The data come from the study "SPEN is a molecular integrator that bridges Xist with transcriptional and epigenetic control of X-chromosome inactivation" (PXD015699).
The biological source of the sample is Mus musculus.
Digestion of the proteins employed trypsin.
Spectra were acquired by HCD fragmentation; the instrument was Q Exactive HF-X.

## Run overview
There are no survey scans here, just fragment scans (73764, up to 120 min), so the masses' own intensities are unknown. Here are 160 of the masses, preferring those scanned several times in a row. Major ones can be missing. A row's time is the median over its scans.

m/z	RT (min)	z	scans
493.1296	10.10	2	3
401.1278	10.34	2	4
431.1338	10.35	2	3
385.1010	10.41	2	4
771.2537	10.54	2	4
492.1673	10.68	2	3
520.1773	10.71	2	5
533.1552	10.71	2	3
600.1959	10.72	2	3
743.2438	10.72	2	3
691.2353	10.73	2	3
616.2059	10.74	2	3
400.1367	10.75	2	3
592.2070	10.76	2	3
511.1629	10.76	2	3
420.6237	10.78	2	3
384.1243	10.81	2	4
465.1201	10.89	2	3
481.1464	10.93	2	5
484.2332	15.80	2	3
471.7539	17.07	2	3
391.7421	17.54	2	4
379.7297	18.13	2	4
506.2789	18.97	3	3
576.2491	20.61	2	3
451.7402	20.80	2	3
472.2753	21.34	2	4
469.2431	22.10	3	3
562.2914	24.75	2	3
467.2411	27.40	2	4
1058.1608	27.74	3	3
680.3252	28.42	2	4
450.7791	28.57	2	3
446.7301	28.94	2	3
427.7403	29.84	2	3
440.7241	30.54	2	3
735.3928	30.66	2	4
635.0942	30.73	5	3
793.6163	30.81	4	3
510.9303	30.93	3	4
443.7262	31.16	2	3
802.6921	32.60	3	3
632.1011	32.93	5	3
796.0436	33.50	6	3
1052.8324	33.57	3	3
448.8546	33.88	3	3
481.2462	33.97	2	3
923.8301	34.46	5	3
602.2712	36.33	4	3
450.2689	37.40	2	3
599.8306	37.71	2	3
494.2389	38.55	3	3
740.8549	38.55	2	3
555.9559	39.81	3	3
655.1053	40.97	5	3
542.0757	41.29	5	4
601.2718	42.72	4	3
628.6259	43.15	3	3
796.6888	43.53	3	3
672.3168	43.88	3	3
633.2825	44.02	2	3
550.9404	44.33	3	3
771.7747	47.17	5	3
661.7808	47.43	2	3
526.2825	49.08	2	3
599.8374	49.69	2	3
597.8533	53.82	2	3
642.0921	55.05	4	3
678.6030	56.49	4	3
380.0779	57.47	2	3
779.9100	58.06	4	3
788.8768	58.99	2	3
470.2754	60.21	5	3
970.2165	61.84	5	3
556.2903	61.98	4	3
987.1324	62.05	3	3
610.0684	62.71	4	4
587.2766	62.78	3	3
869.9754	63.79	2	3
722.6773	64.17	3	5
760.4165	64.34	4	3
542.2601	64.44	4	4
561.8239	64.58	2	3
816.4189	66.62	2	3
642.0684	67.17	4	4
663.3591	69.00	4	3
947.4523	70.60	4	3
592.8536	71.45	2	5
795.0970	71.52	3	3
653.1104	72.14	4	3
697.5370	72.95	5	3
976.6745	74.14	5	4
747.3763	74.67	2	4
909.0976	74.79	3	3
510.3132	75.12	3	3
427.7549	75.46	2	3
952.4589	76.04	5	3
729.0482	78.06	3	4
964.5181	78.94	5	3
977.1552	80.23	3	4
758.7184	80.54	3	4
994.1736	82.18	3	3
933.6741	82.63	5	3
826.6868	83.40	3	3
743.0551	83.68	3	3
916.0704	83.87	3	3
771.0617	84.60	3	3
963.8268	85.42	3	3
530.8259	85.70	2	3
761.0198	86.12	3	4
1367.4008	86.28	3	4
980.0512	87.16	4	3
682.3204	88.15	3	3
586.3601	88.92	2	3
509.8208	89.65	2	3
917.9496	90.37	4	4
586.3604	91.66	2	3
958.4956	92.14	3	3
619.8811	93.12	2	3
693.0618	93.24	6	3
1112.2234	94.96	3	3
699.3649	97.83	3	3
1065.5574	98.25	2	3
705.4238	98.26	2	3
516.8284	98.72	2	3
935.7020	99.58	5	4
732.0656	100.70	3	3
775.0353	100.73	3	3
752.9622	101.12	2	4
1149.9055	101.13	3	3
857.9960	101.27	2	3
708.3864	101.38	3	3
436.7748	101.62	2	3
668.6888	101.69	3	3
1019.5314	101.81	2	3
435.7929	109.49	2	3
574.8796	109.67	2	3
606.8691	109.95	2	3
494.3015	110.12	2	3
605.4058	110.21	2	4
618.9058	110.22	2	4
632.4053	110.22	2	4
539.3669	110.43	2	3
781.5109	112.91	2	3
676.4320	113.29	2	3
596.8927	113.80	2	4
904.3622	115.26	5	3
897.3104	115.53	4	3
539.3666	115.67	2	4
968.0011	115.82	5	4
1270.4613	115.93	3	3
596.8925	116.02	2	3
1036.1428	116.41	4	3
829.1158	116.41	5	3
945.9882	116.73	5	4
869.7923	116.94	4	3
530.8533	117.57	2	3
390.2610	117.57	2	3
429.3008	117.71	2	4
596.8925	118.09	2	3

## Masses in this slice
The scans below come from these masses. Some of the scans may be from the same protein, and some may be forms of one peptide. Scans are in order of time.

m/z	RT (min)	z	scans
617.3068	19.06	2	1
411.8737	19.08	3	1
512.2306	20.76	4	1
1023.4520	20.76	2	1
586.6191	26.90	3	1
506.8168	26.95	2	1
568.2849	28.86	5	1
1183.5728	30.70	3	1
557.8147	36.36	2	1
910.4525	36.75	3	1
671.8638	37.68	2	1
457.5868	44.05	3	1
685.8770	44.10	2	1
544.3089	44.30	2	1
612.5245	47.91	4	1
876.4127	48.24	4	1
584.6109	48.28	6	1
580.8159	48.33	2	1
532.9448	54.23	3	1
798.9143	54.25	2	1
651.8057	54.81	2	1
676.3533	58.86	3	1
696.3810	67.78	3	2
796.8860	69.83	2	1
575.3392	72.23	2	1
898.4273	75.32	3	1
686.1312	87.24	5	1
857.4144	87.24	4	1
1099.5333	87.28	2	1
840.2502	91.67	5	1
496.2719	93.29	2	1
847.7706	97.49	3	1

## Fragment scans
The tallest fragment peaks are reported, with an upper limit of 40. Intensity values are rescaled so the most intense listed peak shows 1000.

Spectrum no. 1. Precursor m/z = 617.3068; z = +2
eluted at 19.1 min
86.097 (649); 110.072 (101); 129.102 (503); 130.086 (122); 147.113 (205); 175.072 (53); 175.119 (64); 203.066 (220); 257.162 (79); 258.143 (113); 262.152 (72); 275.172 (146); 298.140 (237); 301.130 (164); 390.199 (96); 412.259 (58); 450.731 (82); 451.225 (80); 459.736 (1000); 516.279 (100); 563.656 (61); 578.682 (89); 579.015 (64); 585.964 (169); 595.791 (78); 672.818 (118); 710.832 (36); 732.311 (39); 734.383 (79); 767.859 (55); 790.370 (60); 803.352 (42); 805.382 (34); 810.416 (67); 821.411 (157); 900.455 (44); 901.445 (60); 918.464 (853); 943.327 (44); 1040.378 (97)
Candidate: DSLPSSSREQK, confident, 99%
Fragment annotation: 86.097 is Imm-L/I, 129.102 is y1-18, 130.086 is y1-17, 147.113 is y1, 175.072 is a2, 203.066 is b2, 257.162 is y2-18, 258.143 is y2-17, 275.172 is y2, 298.140 is b3-18, 450.731 is y8-18^2+, 451.225 is y8-17^2+, 459.736 is y8^2+, 516.279 is y9^2+, 734.383 is y6, 821.411 is y7, 900.455 is y8-18, 901.445 is y8-17, 918.464 is y8

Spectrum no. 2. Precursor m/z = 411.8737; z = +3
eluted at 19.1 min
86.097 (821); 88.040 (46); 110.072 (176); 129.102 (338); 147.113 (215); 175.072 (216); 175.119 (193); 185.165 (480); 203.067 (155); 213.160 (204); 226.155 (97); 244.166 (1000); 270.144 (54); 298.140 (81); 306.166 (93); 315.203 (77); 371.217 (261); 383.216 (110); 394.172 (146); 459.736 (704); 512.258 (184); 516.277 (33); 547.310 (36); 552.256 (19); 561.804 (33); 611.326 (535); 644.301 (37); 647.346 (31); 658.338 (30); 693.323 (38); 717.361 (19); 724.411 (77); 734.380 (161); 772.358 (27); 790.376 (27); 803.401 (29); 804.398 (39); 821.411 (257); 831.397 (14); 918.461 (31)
The same neutral mass as scan 1, at another charge and at about the same time. Recurring here: that scan's b2, y1, y6, y7, y8, y8^2+ and y9^2+.
Candidate: DSLPSSSREQK, confident, 99%
Fragment annotation: 86.097 is Imm-L/I, 88.040 is a1, 129.102 is y1-18, 147.113 is y1, 175.072 is a2, 203.067 is b2, 298.140 is b3-18, 459.736 is y8^2+, 516.277 is y9^2+, 644.301 is internal PSSSRE, 647.346 is y5, 734.380 is y6, 803.401 is y7-18, 821.411 is y7, 918.461 is y8
Further peaks fit a co-eluting peptide: VIVEHAR/2 at m/z 412.24, with 175.119 is y1, 213.160 is b2, 383.216 is y3, 512.258 is y4, 611.326 is y5, 724.411 is y6

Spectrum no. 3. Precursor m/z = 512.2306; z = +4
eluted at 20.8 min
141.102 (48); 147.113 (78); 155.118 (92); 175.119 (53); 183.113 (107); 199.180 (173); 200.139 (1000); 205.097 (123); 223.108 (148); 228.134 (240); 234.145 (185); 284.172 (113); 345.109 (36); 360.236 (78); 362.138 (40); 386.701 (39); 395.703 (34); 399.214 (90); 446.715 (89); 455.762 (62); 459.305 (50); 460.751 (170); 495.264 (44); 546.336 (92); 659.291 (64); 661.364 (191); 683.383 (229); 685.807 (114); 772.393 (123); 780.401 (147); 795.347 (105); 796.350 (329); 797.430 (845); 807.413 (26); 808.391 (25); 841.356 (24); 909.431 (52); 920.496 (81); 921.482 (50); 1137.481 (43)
Candidate: MDDKSVPHEDYRSHDSK, probable, 90%
Fragment annotation: 147.113 is y1, 234.145 is y2, 446.715 is y7^2+, 685.807 is y11^2+

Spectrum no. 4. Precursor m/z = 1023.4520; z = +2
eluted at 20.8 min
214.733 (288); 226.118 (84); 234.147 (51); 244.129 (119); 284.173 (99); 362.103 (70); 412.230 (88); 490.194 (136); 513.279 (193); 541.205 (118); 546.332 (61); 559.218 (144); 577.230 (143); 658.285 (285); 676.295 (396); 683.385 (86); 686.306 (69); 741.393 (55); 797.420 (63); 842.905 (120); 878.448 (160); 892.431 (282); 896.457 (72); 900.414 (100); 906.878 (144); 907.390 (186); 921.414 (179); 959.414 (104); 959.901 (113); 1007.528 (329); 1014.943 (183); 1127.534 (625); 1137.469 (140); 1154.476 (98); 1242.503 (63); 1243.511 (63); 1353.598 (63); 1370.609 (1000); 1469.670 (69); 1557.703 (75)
Candidate: MDDKSVPHEDYRSHDSK, probable, 90%
Fragment annotation: 234.147 is y2, 244.129 is internal DK, 362.103 is b3, 490.194 is b4, 559.218 is b5-18, 577.230 is b5, 658.285 is b6-18, 676.295 is b6, 842.905 is y14^2+, 892.431 is y7, 900.414 is y15^2+, 906.878 is b15^2+, 1014.943 is precursor-17^2+, 1137.469 is b10-17, 1154.476 is b10, 1353.598 is y11-17, 1370.609 is y11, 1469.670 is y12

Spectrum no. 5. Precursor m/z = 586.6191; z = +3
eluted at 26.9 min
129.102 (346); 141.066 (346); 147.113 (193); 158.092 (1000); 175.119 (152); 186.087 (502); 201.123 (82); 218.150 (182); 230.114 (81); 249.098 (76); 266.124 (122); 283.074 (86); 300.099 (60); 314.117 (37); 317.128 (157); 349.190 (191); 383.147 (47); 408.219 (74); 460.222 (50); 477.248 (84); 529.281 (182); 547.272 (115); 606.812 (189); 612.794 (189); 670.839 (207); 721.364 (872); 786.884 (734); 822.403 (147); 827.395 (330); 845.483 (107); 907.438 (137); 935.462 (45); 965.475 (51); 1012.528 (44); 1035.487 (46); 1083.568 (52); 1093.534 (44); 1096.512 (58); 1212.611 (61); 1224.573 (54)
Candidate: NAMTQEAIREHQMAK, confident, 99%
Fragment annotation: 129.102 is y1-18, 147.113 is y1, 158.092 is a2, 186.087 is b2, 201.123 is y2-17, 218.150 is y2, 230.114 is internal TQ, 266.124 is internal HQ, 300.099 is b3-17, 317.128 is b3, 349.190 is y3, 460.222 is y4-17, 477.248 is y4, 606.812 is y10^2+, 670.839 is y11^2+, 721.364 is y12^2+, 786.884 is y13^2+, 822.403 is y14^2+, 1012.528 is y8, 1083.568 is y9, 1212.611 is y10

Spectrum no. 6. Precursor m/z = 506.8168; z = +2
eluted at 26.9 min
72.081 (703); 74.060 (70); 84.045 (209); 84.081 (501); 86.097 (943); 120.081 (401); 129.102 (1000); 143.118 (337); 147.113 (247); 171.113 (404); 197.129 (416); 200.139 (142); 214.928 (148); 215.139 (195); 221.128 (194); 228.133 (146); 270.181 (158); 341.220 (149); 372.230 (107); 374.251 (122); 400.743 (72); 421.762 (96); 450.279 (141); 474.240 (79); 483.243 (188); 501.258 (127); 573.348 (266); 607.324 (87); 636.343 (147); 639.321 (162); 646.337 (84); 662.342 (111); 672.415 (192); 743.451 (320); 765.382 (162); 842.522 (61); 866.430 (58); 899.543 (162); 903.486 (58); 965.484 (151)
Candidate: IGVAVNGVRK, confident, 99%
Fragment annotation: 72.081 is Imm-V, 84.081 is Imm-K-17, 86.097 is Imm-L/I, 129.102 is y1-18, 143.118 is a2, 147.113 is y1, 171.113 is b2, 228.133 is internal GVA, 270.181 is b3, 341.220 is b4, 372.230 is y7^2+, 421.762 is y8^2+, 450.279 is y9^2+, 573.348 is y5, 672.415 is y6, 743.451 is y7, 842.522 is y8, 899.543 is y9

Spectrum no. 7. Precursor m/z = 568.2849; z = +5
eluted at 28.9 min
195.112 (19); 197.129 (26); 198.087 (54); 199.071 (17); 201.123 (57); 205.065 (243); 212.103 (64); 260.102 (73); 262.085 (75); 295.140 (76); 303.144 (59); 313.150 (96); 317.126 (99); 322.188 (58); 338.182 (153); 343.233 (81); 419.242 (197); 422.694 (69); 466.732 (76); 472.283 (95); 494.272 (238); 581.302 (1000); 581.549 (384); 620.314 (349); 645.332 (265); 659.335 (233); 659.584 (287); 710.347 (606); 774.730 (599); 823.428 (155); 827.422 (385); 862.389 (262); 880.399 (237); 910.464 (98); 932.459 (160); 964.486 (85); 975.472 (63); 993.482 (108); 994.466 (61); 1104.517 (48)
Candidate: unidentified

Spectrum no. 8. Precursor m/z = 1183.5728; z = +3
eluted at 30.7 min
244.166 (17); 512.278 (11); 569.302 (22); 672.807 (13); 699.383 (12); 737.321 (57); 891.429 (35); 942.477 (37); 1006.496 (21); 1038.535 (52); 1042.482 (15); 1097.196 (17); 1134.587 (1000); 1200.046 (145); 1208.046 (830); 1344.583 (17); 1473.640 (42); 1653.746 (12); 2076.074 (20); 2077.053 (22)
Candidate: MEEEQRQRQEEPPPGPQRPDPPASAAAGPGNPK, possible, 60%; else anything else, possible, 40%
Fragment annotation: 244.166 is y2, 512.278 is y5, 569.302 is y6, 672.807 is b10^2+, 737.321 is b11^2+, 1038.535 is y22^2+, 1134.587 is y13, 1208.046 is b20^2+, 1344.583 is b10, 1473.640 is b11, 2076.074 is y22

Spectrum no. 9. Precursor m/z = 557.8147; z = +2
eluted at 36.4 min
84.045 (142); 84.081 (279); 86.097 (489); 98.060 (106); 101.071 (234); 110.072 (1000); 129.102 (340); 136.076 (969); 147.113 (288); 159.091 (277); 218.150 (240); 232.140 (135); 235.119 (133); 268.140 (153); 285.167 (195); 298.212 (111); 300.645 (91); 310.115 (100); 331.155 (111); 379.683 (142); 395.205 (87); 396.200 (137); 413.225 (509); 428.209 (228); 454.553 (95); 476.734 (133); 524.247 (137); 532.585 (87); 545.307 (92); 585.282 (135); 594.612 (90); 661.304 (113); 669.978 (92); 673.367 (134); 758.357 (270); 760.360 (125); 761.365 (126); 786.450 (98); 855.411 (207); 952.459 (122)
Candidate: unidentified

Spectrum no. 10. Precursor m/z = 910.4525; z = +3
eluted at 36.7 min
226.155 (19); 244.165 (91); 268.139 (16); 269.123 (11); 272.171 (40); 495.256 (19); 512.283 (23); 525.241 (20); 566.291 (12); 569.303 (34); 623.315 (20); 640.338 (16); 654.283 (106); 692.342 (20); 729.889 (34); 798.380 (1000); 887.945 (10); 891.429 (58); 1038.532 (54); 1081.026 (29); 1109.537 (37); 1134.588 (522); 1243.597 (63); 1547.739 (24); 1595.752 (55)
Candidate: [Gln->pyro-Glu]-QRQEEPPPGPQRPDPPASAAAGPGNPK, probable, 90%
Fragment annotation: 226.155 is y2-18, 244.165 is y2, 268.139 is b2, 269.123 is internal PGN, 495.256 is y5-17, 512.283 is y5, 525.241 is b4, 569.303 is y6, 623.315 is y7-17, 640.338 is y7, 654.283 is b5, 692.342 is b12^2+, 798.380 is b14^2+, 1038.532 is y22^2+, 1081.026 is b21^2+, 1109.537 is b22^2+, 1134.588 is y13, 1243.597 is b25^2+, 1595.752 is b14

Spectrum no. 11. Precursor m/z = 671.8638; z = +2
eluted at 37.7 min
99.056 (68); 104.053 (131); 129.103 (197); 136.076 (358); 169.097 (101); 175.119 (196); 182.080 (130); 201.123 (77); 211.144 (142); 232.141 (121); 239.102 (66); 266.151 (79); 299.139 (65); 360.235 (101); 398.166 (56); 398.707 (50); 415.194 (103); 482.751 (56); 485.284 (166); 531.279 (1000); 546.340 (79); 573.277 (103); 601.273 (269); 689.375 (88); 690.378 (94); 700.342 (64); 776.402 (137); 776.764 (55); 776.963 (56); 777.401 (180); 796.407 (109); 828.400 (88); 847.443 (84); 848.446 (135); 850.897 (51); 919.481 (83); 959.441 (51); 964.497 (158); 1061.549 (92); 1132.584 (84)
Candidate: LPAPPAPQQPNGR, confident, 99%
Fragment annotation: 175.119 is y1, 211.144 is b2, 232.141 is y2, 266.151 is internal PAP, 398.707 is y7^2+, 482.751 is y9^2+, 531.279 is y10^2+, 796.407 is y7, 964.497 is y9, 1061.549 is y10, 1132.584 is y11

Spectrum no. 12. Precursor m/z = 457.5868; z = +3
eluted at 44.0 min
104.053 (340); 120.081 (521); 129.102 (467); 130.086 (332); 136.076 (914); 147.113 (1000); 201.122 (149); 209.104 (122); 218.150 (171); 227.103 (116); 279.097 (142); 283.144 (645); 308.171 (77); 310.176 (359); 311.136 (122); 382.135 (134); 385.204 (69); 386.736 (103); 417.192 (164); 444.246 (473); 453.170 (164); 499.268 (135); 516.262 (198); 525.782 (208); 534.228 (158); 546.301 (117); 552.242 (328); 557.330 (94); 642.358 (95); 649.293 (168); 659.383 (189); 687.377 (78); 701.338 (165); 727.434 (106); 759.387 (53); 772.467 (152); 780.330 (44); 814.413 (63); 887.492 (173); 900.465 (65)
Candidate: REMVQGLLPEAK, confident, 99%
Fragment annotation: 104.053 is Imm-M, 129.102 is y1-18, 130.086 is y1-17, 147.113 is y1, 201.122 is y2-17, 218.150 is y2, 417.192 is b3, 444.246 is y4, 516.262 is b4, 557.330 is y5, 701.338 is b6, 727.434 is y7
Further peaks fit a co-eluting peptide: VAHEDPMYDIIRENK/4 at m/z 458.23, with 308.171 is b3, 546.301 is y4, 552.242 is b5, 649.293 is b6, 659.383 is y5, 772.467 is y6, 780.330 is b7, 887.492 is y7

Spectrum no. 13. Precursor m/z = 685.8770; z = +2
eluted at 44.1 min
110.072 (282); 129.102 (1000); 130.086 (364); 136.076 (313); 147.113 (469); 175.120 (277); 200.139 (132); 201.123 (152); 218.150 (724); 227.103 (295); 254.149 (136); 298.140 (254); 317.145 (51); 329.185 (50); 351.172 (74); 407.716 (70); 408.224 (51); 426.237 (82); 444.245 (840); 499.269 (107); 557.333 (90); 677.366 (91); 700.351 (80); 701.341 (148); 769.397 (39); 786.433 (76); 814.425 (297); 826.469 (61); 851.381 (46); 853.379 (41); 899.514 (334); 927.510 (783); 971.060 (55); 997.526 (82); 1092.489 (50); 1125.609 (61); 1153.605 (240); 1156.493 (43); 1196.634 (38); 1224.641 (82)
Same neutral mass as scan 12, in a different charge state and at about the same time. Shared peaks include that scan's b6, y1, y2, y4 and y5.
Candidate: REMVQGLLPEAK, probable, 90%
Fragment annotation: 129.102 is y1-18, 130.086 is y1-17, 147.113 is y1, 200.139 is y2-18, 201.123 is y2-17, 218.150 is y2, 227.103 is internal PE, 298.140 is internal PEA, 329.185 is y3-18, 351.172 is b6^2+, 407.716 is b7^2+, 426.237 is y4-18, 444.245 is y4, 557.333 is y5, 677.366 is precursor-17^2+, 701.341 is b6, 786.433 is a7, 814.425 is b7, 899.514 is a8, 927.510 is b8, 1125.609 is a10, 1153.605 is b10, 1196.634 is y11-18, 1224.641 is b11

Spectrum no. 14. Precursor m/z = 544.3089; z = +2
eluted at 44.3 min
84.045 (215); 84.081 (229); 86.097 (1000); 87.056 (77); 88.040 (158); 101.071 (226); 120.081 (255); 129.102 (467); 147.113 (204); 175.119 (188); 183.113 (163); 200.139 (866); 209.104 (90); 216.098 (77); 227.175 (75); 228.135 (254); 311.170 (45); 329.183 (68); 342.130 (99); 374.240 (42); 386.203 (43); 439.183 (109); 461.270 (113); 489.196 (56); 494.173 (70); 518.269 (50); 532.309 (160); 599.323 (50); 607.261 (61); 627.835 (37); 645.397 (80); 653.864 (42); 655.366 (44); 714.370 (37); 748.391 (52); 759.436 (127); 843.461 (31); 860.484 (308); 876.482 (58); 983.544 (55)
Candidate: NLTNLASNIK, confident, 99%
Fragment annotation: 84.081 is Imm-K-17, 86.097 is Imm-L/I, 87.056 is a1, 129.102 is y1-18, 147.113 is y1, 200.139 is a2, 216.098 is internal TN, 228.135 is b2, 311.170 is b3-18, 329.183 is b3, 374.240 is y3, 386.203 is internal NLAS, 461.270 is y4, 532.309 is y5, 645.397 is y6, 759.436 is y7, 843.461 is y8-17, 860.484 is y8

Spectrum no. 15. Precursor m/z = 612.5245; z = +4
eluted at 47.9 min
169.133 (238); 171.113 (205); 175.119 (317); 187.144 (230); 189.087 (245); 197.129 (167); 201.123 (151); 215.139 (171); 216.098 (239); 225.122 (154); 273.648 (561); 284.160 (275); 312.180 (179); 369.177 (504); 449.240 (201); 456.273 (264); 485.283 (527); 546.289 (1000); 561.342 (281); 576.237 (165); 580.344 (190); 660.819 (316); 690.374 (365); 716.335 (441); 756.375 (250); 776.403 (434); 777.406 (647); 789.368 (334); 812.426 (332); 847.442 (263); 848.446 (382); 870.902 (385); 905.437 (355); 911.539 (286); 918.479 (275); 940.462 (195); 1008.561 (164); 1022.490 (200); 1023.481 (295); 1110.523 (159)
Candidate: TNMQTMYEQSEWGWKDREK, probable, 90%
Fragment annotation: 216.098 is b2, 660.819 is y10^2+, 716.335 is y11-17^2+, 789.368 is y12^2+, 870.902 is y13^2+, 918.479 is y7

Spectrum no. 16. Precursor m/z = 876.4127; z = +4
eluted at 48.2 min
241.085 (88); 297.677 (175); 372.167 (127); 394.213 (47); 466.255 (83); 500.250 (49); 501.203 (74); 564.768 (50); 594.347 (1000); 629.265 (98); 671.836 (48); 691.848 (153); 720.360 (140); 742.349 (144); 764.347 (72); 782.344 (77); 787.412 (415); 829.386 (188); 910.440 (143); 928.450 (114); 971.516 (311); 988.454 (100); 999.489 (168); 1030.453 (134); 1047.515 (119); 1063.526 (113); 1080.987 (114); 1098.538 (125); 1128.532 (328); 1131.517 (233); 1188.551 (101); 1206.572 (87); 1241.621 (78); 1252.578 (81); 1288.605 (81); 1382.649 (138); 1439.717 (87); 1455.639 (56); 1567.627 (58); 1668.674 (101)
Candidate: AYHEQLSVAEITNACFEPANQM[Oxidation]VKCDPRHGK, probable, 90%
Fragment annotation: 297.677 is y5^2+, 372.167 is b3, 500.250 is b9^2+, 501.203 is b4, 564.768 is b10^2+, 594.347 is y5, 629.265 is b5, 671.836 is b12^2+, 742.349 is b6, 829.386 is b7, 910.440 is b8-18, 928.450 is b8, 988.454 is y17^2+, 999.489 is b9, 1080.987 is y19^2+, 1128.532 is b10, 1131.517 is y20^2+, 1241.621 is b11, 1252.578 is y22^2+

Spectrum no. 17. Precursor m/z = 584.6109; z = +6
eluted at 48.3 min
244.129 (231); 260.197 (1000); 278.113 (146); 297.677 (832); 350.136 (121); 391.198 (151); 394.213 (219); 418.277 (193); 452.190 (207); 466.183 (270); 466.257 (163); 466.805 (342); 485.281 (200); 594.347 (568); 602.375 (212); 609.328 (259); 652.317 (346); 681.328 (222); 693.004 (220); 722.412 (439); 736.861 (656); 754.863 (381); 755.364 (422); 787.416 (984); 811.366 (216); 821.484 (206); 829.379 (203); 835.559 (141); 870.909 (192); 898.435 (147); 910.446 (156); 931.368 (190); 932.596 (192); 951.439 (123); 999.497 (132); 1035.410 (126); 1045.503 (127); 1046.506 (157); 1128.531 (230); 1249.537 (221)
The same neutral mass as scan 16, in a different charge state and at about the same time. Shared peaks include that scan's b7, b9, b10, y5 and y5^2+.
Candidate: AYHEQLSVAEITNACFEPANQM[Oxidation]VKCDPRHGK, possible, 60%; else anything else, possible, 40%
Fragment annotation: 297.677 is y5^2+, 594.347 is y5, 755.364 is b14-18^2+, 811.366 is b7-18, 829.379 is b7, 910.446 is b8-18, 999.497 is b9, 1128.531 is b10

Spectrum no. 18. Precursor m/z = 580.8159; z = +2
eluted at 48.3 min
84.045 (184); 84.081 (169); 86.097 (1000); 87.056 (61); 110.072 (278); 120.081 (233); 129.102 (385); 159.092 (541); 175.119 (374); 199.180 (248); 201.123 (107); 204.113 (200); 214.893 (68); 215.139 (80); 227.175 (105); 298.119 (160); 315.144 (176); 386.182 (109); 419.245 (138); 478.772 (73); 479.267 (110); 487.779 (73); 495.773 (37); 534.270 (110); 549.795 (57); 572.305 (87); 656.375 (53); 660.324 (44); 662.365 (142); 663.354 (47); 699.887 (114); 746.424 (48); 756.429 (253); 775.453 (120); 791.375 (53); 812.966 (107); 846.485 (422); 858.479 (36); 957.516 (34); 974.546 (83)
Candidate: WQAIKDLMR, confident, 99%
Fragment annotation: 84.045 is Imm-Q-17, 84.081 is Imm-K-17, 86.097 is Imm-L/I, 159.092 is Imm-W, 175.119 is y1, 298.119 is b2-17, 315.144 is b2, 386.182 is b3, 419.245 is y3, 478.772 is y8-18^2+, 479.267 is y8-17^2+, 487.779 is y8^2+, 534.270 is y4, 572.305 is precursor-17^2+, 662.365 is y5, 775.453 is y6, 846.485 is y7, 957.516 is y8-17, 974.546 is y8

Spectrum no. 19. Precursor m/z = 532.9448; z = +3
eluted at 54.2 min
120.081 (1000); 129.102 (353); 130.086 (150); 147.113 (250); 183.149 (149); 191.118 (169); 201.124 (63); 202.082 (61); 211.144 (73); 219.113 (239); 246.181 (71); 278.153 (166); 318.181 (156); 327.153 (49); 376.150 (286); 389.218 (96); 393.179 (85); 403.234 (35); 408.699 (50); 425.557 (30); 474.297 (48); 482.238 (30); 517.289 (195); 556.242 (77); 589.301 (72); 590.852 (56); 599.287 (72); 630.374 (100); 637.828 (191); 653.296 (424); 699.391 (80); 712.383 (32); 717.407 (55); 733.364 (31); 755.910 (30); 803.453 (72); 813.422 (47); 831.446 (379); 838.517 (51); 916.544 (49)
Candidate: NRVFISNIPYDMK, confident, 99%
Fragment annotation: 120.081 is Imm-F, 129.102 is y1-18, 130.086 is y1-17, 147.113 is y1, 183.149 is internal IP-28, 201.124 is internal IS, 202.082 is internal SN, 211.144 is internal IP, 278.153 is y2, 327.153 is y5^2+, 376.150 is y3-17, 393.179 is y3, 517.289 is b4, 556.242 is y4, 630.374 is b5, 653.296 is y5, 699.391 is b6-18, 717.407 is b6, 803.453 is a7, 831.446 is b7

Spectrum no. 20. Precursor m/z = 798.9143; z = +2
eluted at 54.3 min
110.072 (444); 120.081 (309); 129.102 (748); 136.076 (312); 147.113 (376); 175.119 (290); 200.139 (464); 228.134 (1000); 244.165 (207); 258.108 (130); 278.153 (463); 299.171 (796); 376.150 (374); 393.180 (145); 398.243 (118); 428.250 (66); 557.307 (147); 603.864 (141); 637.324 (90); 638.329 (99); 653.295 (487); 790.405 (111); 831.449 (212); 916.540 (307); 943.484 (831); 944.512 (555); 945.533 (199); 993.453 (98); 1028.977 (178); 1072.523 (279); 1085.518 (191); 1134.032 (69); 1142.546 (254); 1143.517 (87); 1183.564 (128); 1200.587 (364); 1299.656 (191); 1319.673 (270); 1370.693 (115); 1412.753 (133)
Same neutral mass as scan 19, in a different charge state and at about the same time. Recurring here: scan 19's b7, y1, y2, y3 and y5.
Candidate: NRVFISNIPYDMK, probable, 90%
Fragment annotation: 120.081 is Imm-F, 129.102 is y1-18, 136.076 is Imm-Y, 147.113 is y1, 278.153 is y2, 376.150 is y3-17, 393.180 is y3, 428.250 is internal ISNI, 653.295 is y5, 790.405 is precursor-17^2+, 831.449 is b7, 1319.673 is b11

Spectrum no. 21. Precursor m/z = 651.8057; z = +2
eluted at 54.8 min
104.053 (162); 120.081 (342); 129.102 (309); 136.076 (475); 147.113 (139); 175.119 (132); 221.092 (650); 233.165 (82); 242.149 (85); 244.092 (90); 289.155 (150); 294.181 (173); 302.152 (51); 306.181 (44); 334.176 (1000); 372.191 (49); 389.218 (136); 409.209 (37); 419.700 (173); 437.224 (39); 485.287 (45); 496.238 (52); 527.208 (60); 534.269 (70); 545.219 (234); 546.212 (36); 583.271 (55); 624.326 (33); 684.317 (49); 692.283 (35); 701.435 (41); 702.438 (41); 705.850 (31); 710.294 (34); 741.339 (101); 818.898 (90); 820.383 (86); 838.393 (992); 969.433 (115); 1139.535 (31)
Candidate: YGLMPGTSSDFK, confident, 99%
Fragment annotation: 104.053 is Imm-M, 120.081 is Imm-F, 129.102 is y1-18, 136.076 is Imm-Y, 147.113 is y1, 221.092 is b2, 294.181 is y2, 302.152 is internal GLM, 306.181 is a3, 334.176 is b3, 409.209 is y3, 419.700 is y8^2+, 496.238 is y4, 545.219 is internal PGTSSD, 583.271 is y5, 684.317 is y6, 741.339 is y7, 820.383 is y8-18, 838.393 is y8, 969.433 is y9, 1139.535 is y11

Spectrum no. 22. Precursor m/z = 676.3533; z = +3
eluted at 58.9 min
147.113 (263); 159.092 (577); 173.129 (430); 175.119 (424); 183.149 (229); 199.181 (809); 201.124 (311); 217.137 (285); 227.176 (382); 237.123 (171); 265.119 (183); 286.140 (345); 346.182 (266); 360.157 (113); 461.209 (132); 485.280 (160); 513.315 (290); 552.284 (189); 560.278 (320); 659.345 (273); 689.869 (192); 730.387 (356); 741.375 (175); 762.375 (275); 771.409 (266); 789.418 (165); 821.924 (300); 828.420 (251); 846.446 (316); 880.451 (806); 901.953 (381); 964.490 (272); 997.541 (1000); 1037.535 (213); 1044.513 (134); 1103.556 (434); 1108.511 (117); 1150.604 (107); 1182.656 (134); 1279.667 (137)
Candidate: VGEVTYVELFKDAEGKSR, confident, 99%
Fragment annotation: 175.119 is y1, 286.140 is b3, 689.869 is y12^2+, 762.375 is y7, 771.409 is y13^2+, 821.924 is y14^2+, 964.490 is y17^2+, 1037.535 is y9, 1279.667 is y11

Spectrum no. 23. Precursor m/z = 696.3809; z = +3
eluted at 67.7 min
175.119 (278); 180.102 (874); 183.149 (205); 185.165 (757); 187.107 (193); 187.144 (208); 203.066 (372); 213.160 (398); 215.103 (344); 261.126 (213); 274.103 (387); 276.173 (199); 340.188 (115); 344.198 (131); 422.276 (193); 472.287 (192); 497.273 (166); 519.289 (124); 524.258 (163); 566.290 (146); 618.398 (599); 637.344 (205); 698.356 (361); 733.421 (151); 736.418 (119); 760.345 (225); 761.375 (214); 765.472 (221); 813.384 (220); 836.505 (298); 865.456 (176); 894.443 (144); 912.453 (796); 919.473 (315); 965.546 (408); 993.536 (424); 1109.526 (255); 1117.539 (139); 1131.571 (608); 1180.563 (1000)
Candidate: VDAANRLGDPLEAFPVFKK, probable, 90%
Fragment annotation: 187.107 is a2, 215.103 is b2, 340.188 is internal PLE, 344.198 is internal FPV, 422.276 is y3, 618.398 is y5, 637.344 is y11-17^2+, 765.472 is y6, 836.505 is y7, 894.443 is b9-18, 912.453 is b9, 965.546 is y8

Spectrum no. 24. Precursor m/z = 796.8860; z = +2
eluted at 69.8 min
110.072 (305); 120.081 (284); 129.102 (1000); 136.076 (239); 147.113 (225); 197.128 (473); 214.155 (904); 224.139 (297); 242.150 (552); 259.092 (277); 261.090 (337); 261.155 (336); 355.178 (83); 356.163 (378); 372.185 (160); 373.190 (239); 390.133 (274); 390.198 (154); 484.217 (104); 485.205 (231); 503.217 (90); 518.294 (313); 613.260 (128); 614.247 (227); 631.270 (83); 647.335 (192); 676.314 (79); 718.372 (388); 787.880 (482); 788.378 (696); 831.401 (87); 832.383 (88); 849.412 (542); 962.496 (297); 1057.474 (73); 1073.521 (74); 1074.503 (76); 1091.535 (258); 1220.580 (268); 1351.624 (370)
Candidate: no reliable match

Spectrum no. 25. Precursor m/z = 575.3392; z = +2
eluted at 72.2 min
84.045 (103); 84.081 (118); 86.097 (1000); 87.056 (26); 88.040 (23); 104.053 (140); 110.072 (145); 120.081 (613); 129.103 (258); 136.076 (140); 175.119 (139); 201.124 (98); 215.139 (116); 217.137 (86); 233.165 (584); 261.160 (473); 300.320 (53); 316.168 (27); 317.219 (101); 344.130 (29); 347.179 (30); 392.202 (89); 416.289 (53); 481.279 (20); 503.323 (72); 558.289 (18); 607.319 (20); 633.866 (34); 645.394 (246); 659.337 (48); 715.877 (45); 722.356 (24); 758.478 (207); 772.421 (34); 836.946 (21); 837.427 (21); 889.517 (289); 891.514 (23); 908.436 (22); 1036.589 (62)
Candidate: IFMLAASVGIK, confident, 99%
Fragment annotation: 84.081 is Imm-K-17, 86.097 is Imm-L/I, 104.053 is Imm-M, 120.081 is Imm-F, 129.103 is y1-18, 233.165 is a2, 261.160 is b2, 316.168 is internal MLA, 317.219 is y3, 392.202 is b3, 416.289 is y4, 503.323 is y5, 645.394 is y7, 758.478 is y8, 889.517 is y9, 1036.589 is y10

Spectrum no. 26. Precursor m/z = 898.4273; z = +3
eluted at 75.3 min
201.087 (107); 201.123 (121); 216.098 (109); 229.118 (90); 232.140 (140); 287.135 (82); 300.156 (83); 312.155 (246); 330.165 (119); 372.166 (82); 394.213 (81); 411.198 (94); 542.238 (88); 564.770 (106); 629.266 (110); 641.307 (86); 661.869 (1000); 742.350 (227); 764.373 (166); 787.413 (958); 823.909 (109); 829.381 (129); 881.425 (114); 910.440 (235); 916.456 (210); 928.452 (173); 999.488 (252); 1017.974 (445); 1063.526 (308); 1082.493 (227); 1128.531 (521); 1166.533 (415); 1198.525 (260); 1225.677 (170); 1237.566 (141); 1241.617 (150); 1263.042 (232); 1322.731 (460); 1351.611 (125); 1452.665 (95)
Relative to scan 16, the neutral mass is about 809.36 Da lighter. The peaks in common include that scan's b5, b6, b7, b8, b9, b10, b10^2+ and b11.
Candidate: AYHEQLSVAEITNACFEPANQMVK, confident, 99%
Fragment annotation: 201.087 is internal AE, 201.123 is internal LS, 216.098 is internal TN, 287.135 is internal TNA, 300.156 is internal VAE, 372.166 is b3, 394.213 is y7^2+, 411.198 is internal PANQ, 542.238 is internal PANQM, 564.770 is b10^2+, 629.266 is b5, 641.307 is internal PANQMV, 742.350 is b6, 764.373 is b14^2+, 787.413 is y7, 829.381 is b7, 910.440 is b8-18, 916.456 is y8, 928.452 is b8, 999.488 is b9, 1063.526 is y9, 1128.531 is b10, 1166.533 is y10, 1237.566 is y11, 1241.617 is b11, 1351.611 is y12, 1452.665 is y13

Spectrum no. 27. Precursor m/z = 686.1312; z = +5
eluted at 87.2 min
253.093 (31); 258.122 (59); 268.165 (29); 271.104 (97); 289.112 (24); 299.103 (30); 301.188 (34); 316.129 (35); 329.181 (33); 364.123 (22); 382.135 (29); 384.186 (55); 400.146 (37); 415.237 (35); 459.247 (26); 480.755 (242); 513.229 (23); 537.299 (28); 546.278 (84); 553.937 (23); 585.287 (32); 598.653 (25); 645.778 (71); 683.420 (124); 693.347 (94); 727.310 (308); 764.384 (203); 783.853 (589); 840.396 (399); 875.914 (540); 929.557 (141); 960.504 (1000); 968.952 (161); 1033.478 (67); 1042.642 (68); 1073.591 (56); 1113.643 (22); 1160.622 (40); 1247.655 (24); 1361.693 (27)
Candidate: REEMTDDRAWYLIAWENSSIPVAFSHFR, confident, 99%
Fragment annotation: 258.122 is internal AW, 268.165 is internal PVA, 271.104 is internal NSS-18, 289.112 is internal NSS, 316.129 is internal WE, 459.247 is y3, 480.755 is y8^2+, 537.299 is y9^2+, 546.278 is y4, 645.778 is b10^2+, 693.347 is y5, 727.310 is b11^2+, 764.384 is y6, 783.853 is b12^2+, 840.396 is b13^2+, 875.914 is b14^2+, 960.504 is y8, 968.952 is b15^2+, 1033.478 is b16^2+, 1073.591 is y9, 1160.622 is y10, 1247.655 is y11, 1361.693 is y12

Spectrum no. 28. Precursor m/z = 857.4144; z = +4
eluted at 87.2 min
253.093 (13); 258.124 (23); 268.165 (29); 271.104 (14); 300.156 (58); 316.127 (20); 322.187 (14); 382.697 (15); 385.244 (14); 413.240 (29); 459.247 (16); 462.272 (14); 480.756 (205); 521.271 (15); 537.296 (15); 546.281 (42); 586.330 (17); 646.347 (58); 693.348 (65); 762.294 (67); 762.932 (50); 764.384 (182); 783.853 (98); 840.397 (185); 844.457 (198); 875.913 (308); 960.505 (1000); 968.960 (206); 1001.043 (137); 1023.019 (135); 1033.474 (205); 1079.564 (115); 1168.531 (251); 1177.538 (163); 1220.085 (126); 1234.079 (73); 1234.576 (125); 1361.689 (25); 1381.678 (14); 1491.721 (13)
The same neutral mass as scan 27, at another charge and at about the same time. The peaks in common include that scan's y3, y4, y5, y6, y8, y8^2+, y9^2+ and y12.
Candidate: REEMTDDRAWYLIAWENSSIPVAFSHFR, probable, 90%
Fragment annotation: 258.124 is internal AW, 268.165 is internal PVA, 316.127 is internal WE, 322.187 is y2, 382.697 is y6^2+, 459.247 is y3, 480.756 is y8^2+, 537.296 is y9^2+, 546.281 is y4, 693.348 is y5, 764.384 is y6, 783.853 is b12^2+, 840.397 is b13^2+, 875.913 is b14^2+, 960.505 is y8, 968.960 is b15^2+, 1033.474 is b16^2+, 1168.531 is b19-18^2+, 1177.538 is b19^2+, 1234.079 is b20^2+, 1234.576 is b20^2+ 13C, 1361.689 is y12, 1381.678 is y23-18^2+

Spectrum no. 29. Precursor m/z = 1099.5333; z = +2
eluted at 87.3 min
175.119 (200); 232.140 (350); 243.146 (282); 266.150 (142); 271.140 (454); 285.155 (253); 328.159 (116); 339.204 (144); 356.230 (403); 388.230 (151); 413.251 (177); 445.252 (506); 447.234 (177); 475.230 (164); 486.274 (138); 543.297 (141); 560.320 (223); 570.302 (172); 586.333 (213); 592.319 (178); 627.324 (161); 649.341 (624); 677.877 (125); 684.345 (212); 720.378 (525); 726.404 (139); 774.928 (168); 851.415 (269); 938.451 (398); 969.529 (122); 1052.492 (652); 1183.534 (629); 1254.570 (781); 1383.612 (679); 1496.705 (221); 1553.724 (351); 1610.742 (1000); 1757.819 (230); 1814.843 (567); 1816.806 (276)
Candidate: IGGGVGFGGLEAMNSMAGFGGVGR, probable, 90%
Fragment annotation: 175.119 is y1, 232.140 is y2, 271.140 is internal GGGV, 285.155 is b4, 388.230 is y4, 445.252 is y5, 570.302 is b7-18, 592.319 is y6, 627.324 is b8-18, 649.341 is y7, 684.345 is b9-18, 720.378 is y8, 851.415 is y9, 938.451 is y10, 1052.492 is y11, 1183.534 is y12, 1254.570 is y13, 1383.612 is y14, 1496.705 is y15, 1553.724 is y16, 1610.742 is y17, 1757.819 is y18, 1814.843 is y19

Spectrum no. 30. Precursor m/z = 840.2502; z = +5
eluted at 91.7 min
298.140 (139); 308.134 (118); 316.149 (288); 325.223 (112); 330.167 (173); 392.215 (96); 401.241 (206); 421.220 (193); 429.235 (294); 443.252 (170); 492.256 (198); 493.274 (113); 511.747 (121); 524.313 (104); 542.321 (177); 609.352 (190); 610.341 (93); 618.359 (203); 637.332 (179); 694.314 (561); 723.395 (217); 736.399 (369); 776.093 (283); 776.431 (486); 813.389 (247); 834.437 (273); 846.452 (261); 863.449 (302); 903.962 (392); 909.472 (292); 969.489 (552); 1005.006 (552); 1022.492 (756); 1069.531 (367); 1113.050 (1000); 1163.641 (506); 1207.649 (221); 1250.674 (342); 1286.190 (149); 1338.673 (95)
Candidate: VTDILPKVPLGSENYASSPVISIHFLQDSLIDLKDSSAK, possible, 60%; else anything else, possible, 40%
Fragment annotation: 298.140 is b3-18, 316.149 is b3, 325.223 is internal PKV, 330.167 is internal TDI, 392.215 is y4, 401.241 is a4, 429.235 is b4, 443.252 is internal TDIL, 524.313 is b5-18, 542.321 is b5, 637.332 is y12-18^2+, 776.093 is y21^3+, 776.431 is y21^3+ 13C, 863.449 is y8, 1163.641 is y21^2+, 1250.674 is y23^2+, 1286.190 is y24^2+

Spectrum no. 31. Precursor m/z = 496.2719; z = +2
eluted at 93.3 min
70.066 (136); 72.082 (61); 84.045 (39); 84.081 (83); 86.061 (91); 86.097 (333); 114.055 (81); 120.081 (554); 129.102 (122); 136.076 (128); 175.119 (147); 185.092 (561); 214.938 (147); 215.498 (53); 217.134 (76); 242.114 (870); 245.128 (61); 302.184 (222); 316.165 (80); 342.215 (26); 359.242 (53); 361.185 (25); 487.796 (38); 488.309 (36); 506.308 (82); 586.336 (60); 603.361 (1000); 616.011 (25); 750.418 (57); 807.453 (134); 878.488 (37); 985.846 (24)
Candidate: [Acetyl]-AAGFPFALR, confident, 99%
Fragment annotation: 70.066 is Imm-P, 86.061 is a1, 86.097 is Imm-L/I, 114.055 is b1, 120.081 is Imm-F, 175.119 is y1, 185.092 is b2, 217.134 is internal FP-28, 242.114 is b3, 245.128 is internal FP, 302.184 is y5^2+, 316.165 is internal PFA, 342.215 is y3-17, 359.242 is y3, 506.308 is y4, 586.336 is y5-17, 603.361 is y5, 807.453 is y7, 878.488 is y8

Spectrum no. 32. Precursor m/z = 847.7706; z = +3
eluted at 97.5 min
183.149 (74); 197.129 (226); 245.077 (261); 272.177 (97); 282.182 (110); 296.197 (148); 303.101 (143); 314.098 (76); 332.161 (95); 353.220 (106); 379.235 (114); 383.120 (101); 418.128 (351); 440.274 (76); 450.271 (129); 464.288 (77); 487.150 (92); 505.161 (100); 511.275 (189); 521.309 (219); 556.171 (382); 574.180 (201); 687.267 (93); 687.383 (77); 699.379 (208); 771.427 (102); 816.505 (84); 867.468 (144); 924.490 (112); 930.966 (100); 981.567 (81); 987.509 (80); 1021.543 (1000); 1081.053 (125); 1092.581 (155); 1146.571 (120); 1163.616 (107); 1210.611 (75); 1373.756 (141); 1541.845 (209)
Candidate: [Acetyl]-MEDSSLPVVPAPIAAPGPAPSATAPR, probable, 90%
Fragment annotation: 197.129 is internal PV, 245.077 is internal ED, 282.182 is internal API, 296.197 is internal PVV, 303.101 is b2, 353.220 is internal APIA, 379.235 is internal PAPI, 418.128 is b3, 450.271 is internal PAPIA, 464.288 is internal PVVPA, 487.150 is b4-18, 505.161 is b4, 511.275 is y11^2+, 521.309 is internal PAPIAA, 574.180 is b5-18, 687.267 is b6-18, 687.383 is y15^2+, 699.379 is y7, 771.427 is y17^2+, 867.468 is y9, 924.490 is y10, 1021.543 is y11, 1092.581 is y12, 1163.616 is y13, 1373.756 is y15, 1541.845 is y17

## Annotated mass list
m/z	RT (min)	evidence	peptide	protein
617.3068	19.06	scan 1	DSLPSSSREQK	Zbtb10
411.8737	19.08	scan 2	DSLPSSSREQK	Zbtb10
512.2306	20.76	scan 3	MDDKSVPHEDYRSHDSK	Myef2
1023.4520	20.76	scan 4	MDDKSVPHEDYRSHDSK	Myef2
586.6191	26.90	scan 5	NAMTQEAIREHQMAK	Tcea3
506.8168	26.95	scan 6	IGVAVNGVRK	Tcea3
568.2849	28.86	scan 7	not assigned	-
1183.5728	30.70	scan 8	MEEEQRQRQEEPPPGPQRPDPPASAAAGPGNPK (uncertain)	Trir, if the peptide is right
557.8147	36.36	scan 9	not assigned	-
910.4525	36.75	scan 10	[Gln->pyro-Glu]-QRQEEPPPGPQRPDPPASAAAGPGNPK	Trir
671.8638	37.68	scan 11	LPAPPAPQQPNGR	Zbtb10
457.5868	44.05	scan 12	REMVQGLLPEAK	Ints11
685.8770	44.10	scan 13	REMVQGLLPEAK	Ints11
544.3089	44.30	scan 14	NLTNLASNIK	Zbtb10
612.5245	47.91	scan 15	TNMQTMYEQSEWGWKDREK	Naa40
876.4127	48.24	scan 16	AYHEQLSVAEITNACFEPANQM[Oxidation]VKCDPRHGK	Tuba1a (or a close relative)
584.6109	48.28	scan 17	AYHEQLSVAEITNACFEPANQM[Oxidation]VKCDPRHGK (uncertain)	Tuba1a (or a close relative), if the peptide is right
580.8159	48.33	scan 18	WQAIKDLMR	Myef2
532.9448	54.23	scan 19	NRVFISNIPYDMK	Myef2
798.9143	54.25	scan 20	NRVFISNIPYDMK	Myef2
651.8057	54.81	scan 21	YGLMPGTSSDFK	Zbtb10
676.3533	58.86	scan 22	VGEVTYVELFKDAEGKSR	Myef2
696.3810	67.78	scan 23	VDAANRLGDPLEAFPVFKK	Naa40
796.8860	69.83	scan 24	not assigned	-
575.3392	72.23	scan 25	IFMLAASVGIK	Zbtb10
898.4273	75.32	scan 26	AYHEQLSVAEITNACFEPANQMVK	Tuba1a (or a close relative)
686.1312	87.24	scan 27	REEMTDDRAWYLIAWENSSIPVAFSHFR	Naa40
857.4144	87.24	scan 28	REEMTDDRAWYLIAWENSSIPVAFSHFR	Naa40
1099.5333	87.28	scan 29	IGGGVGFGGLEAMNSMAGFGGVGR	Myef2
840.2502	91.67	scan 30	VTDILPKVPLGSENYASSPVISIHFLQDSLIDLKDSSAK (uncertain)	Thoc2, if the peptide is right
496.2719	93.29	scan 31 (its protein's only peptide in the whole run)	[Acetyl]-AAGFPFALR	Cebpb (rests on one peptide)
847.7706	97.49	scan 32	[Acetyl]-MEDSSLPVVPAPIAAPGPAPSATAPR	Fiz1

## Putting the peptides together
- Scans 1, 2, 11, 14, 21 and 25: 5 peptides of Zinc finger and BTB domain containing 10 (Zbtb10, E9Q8X5). These scans cover residues 45-57, 481-491, 500-509, 653-664 and 778-788 of its 861 residues.
- Scans 3, 4, 18, 19, 20, 22 and 29: 5 peptides of Myelin expression factor 2 (Myef2, Q8C854). These scans cover residues 91-112, 115-132, 298-314 and 368-391 of its 591 residues.
- Scans 5 and 6: 2 peptides of Transcription elongation factor A protein 3 (Tcea3, P23881). These scans cover residues 48-57 and 284-298 of its 347 residues.
- Scans 15, 23, 27 and 28: 3 peptides of N-alpha-acetyltransferase 40 (Naa40, Q8VE10). These scans cover residues 29-47 and 79-125 of its 237 residues.
- Scans 16 and 26: 2 peptides of Tubulin alpha-1A chain (Tuba1a, P68369). These scans cover residues 281-311 of its 451 residues. Each could also come from a close relative. Scan 17 may belong here too.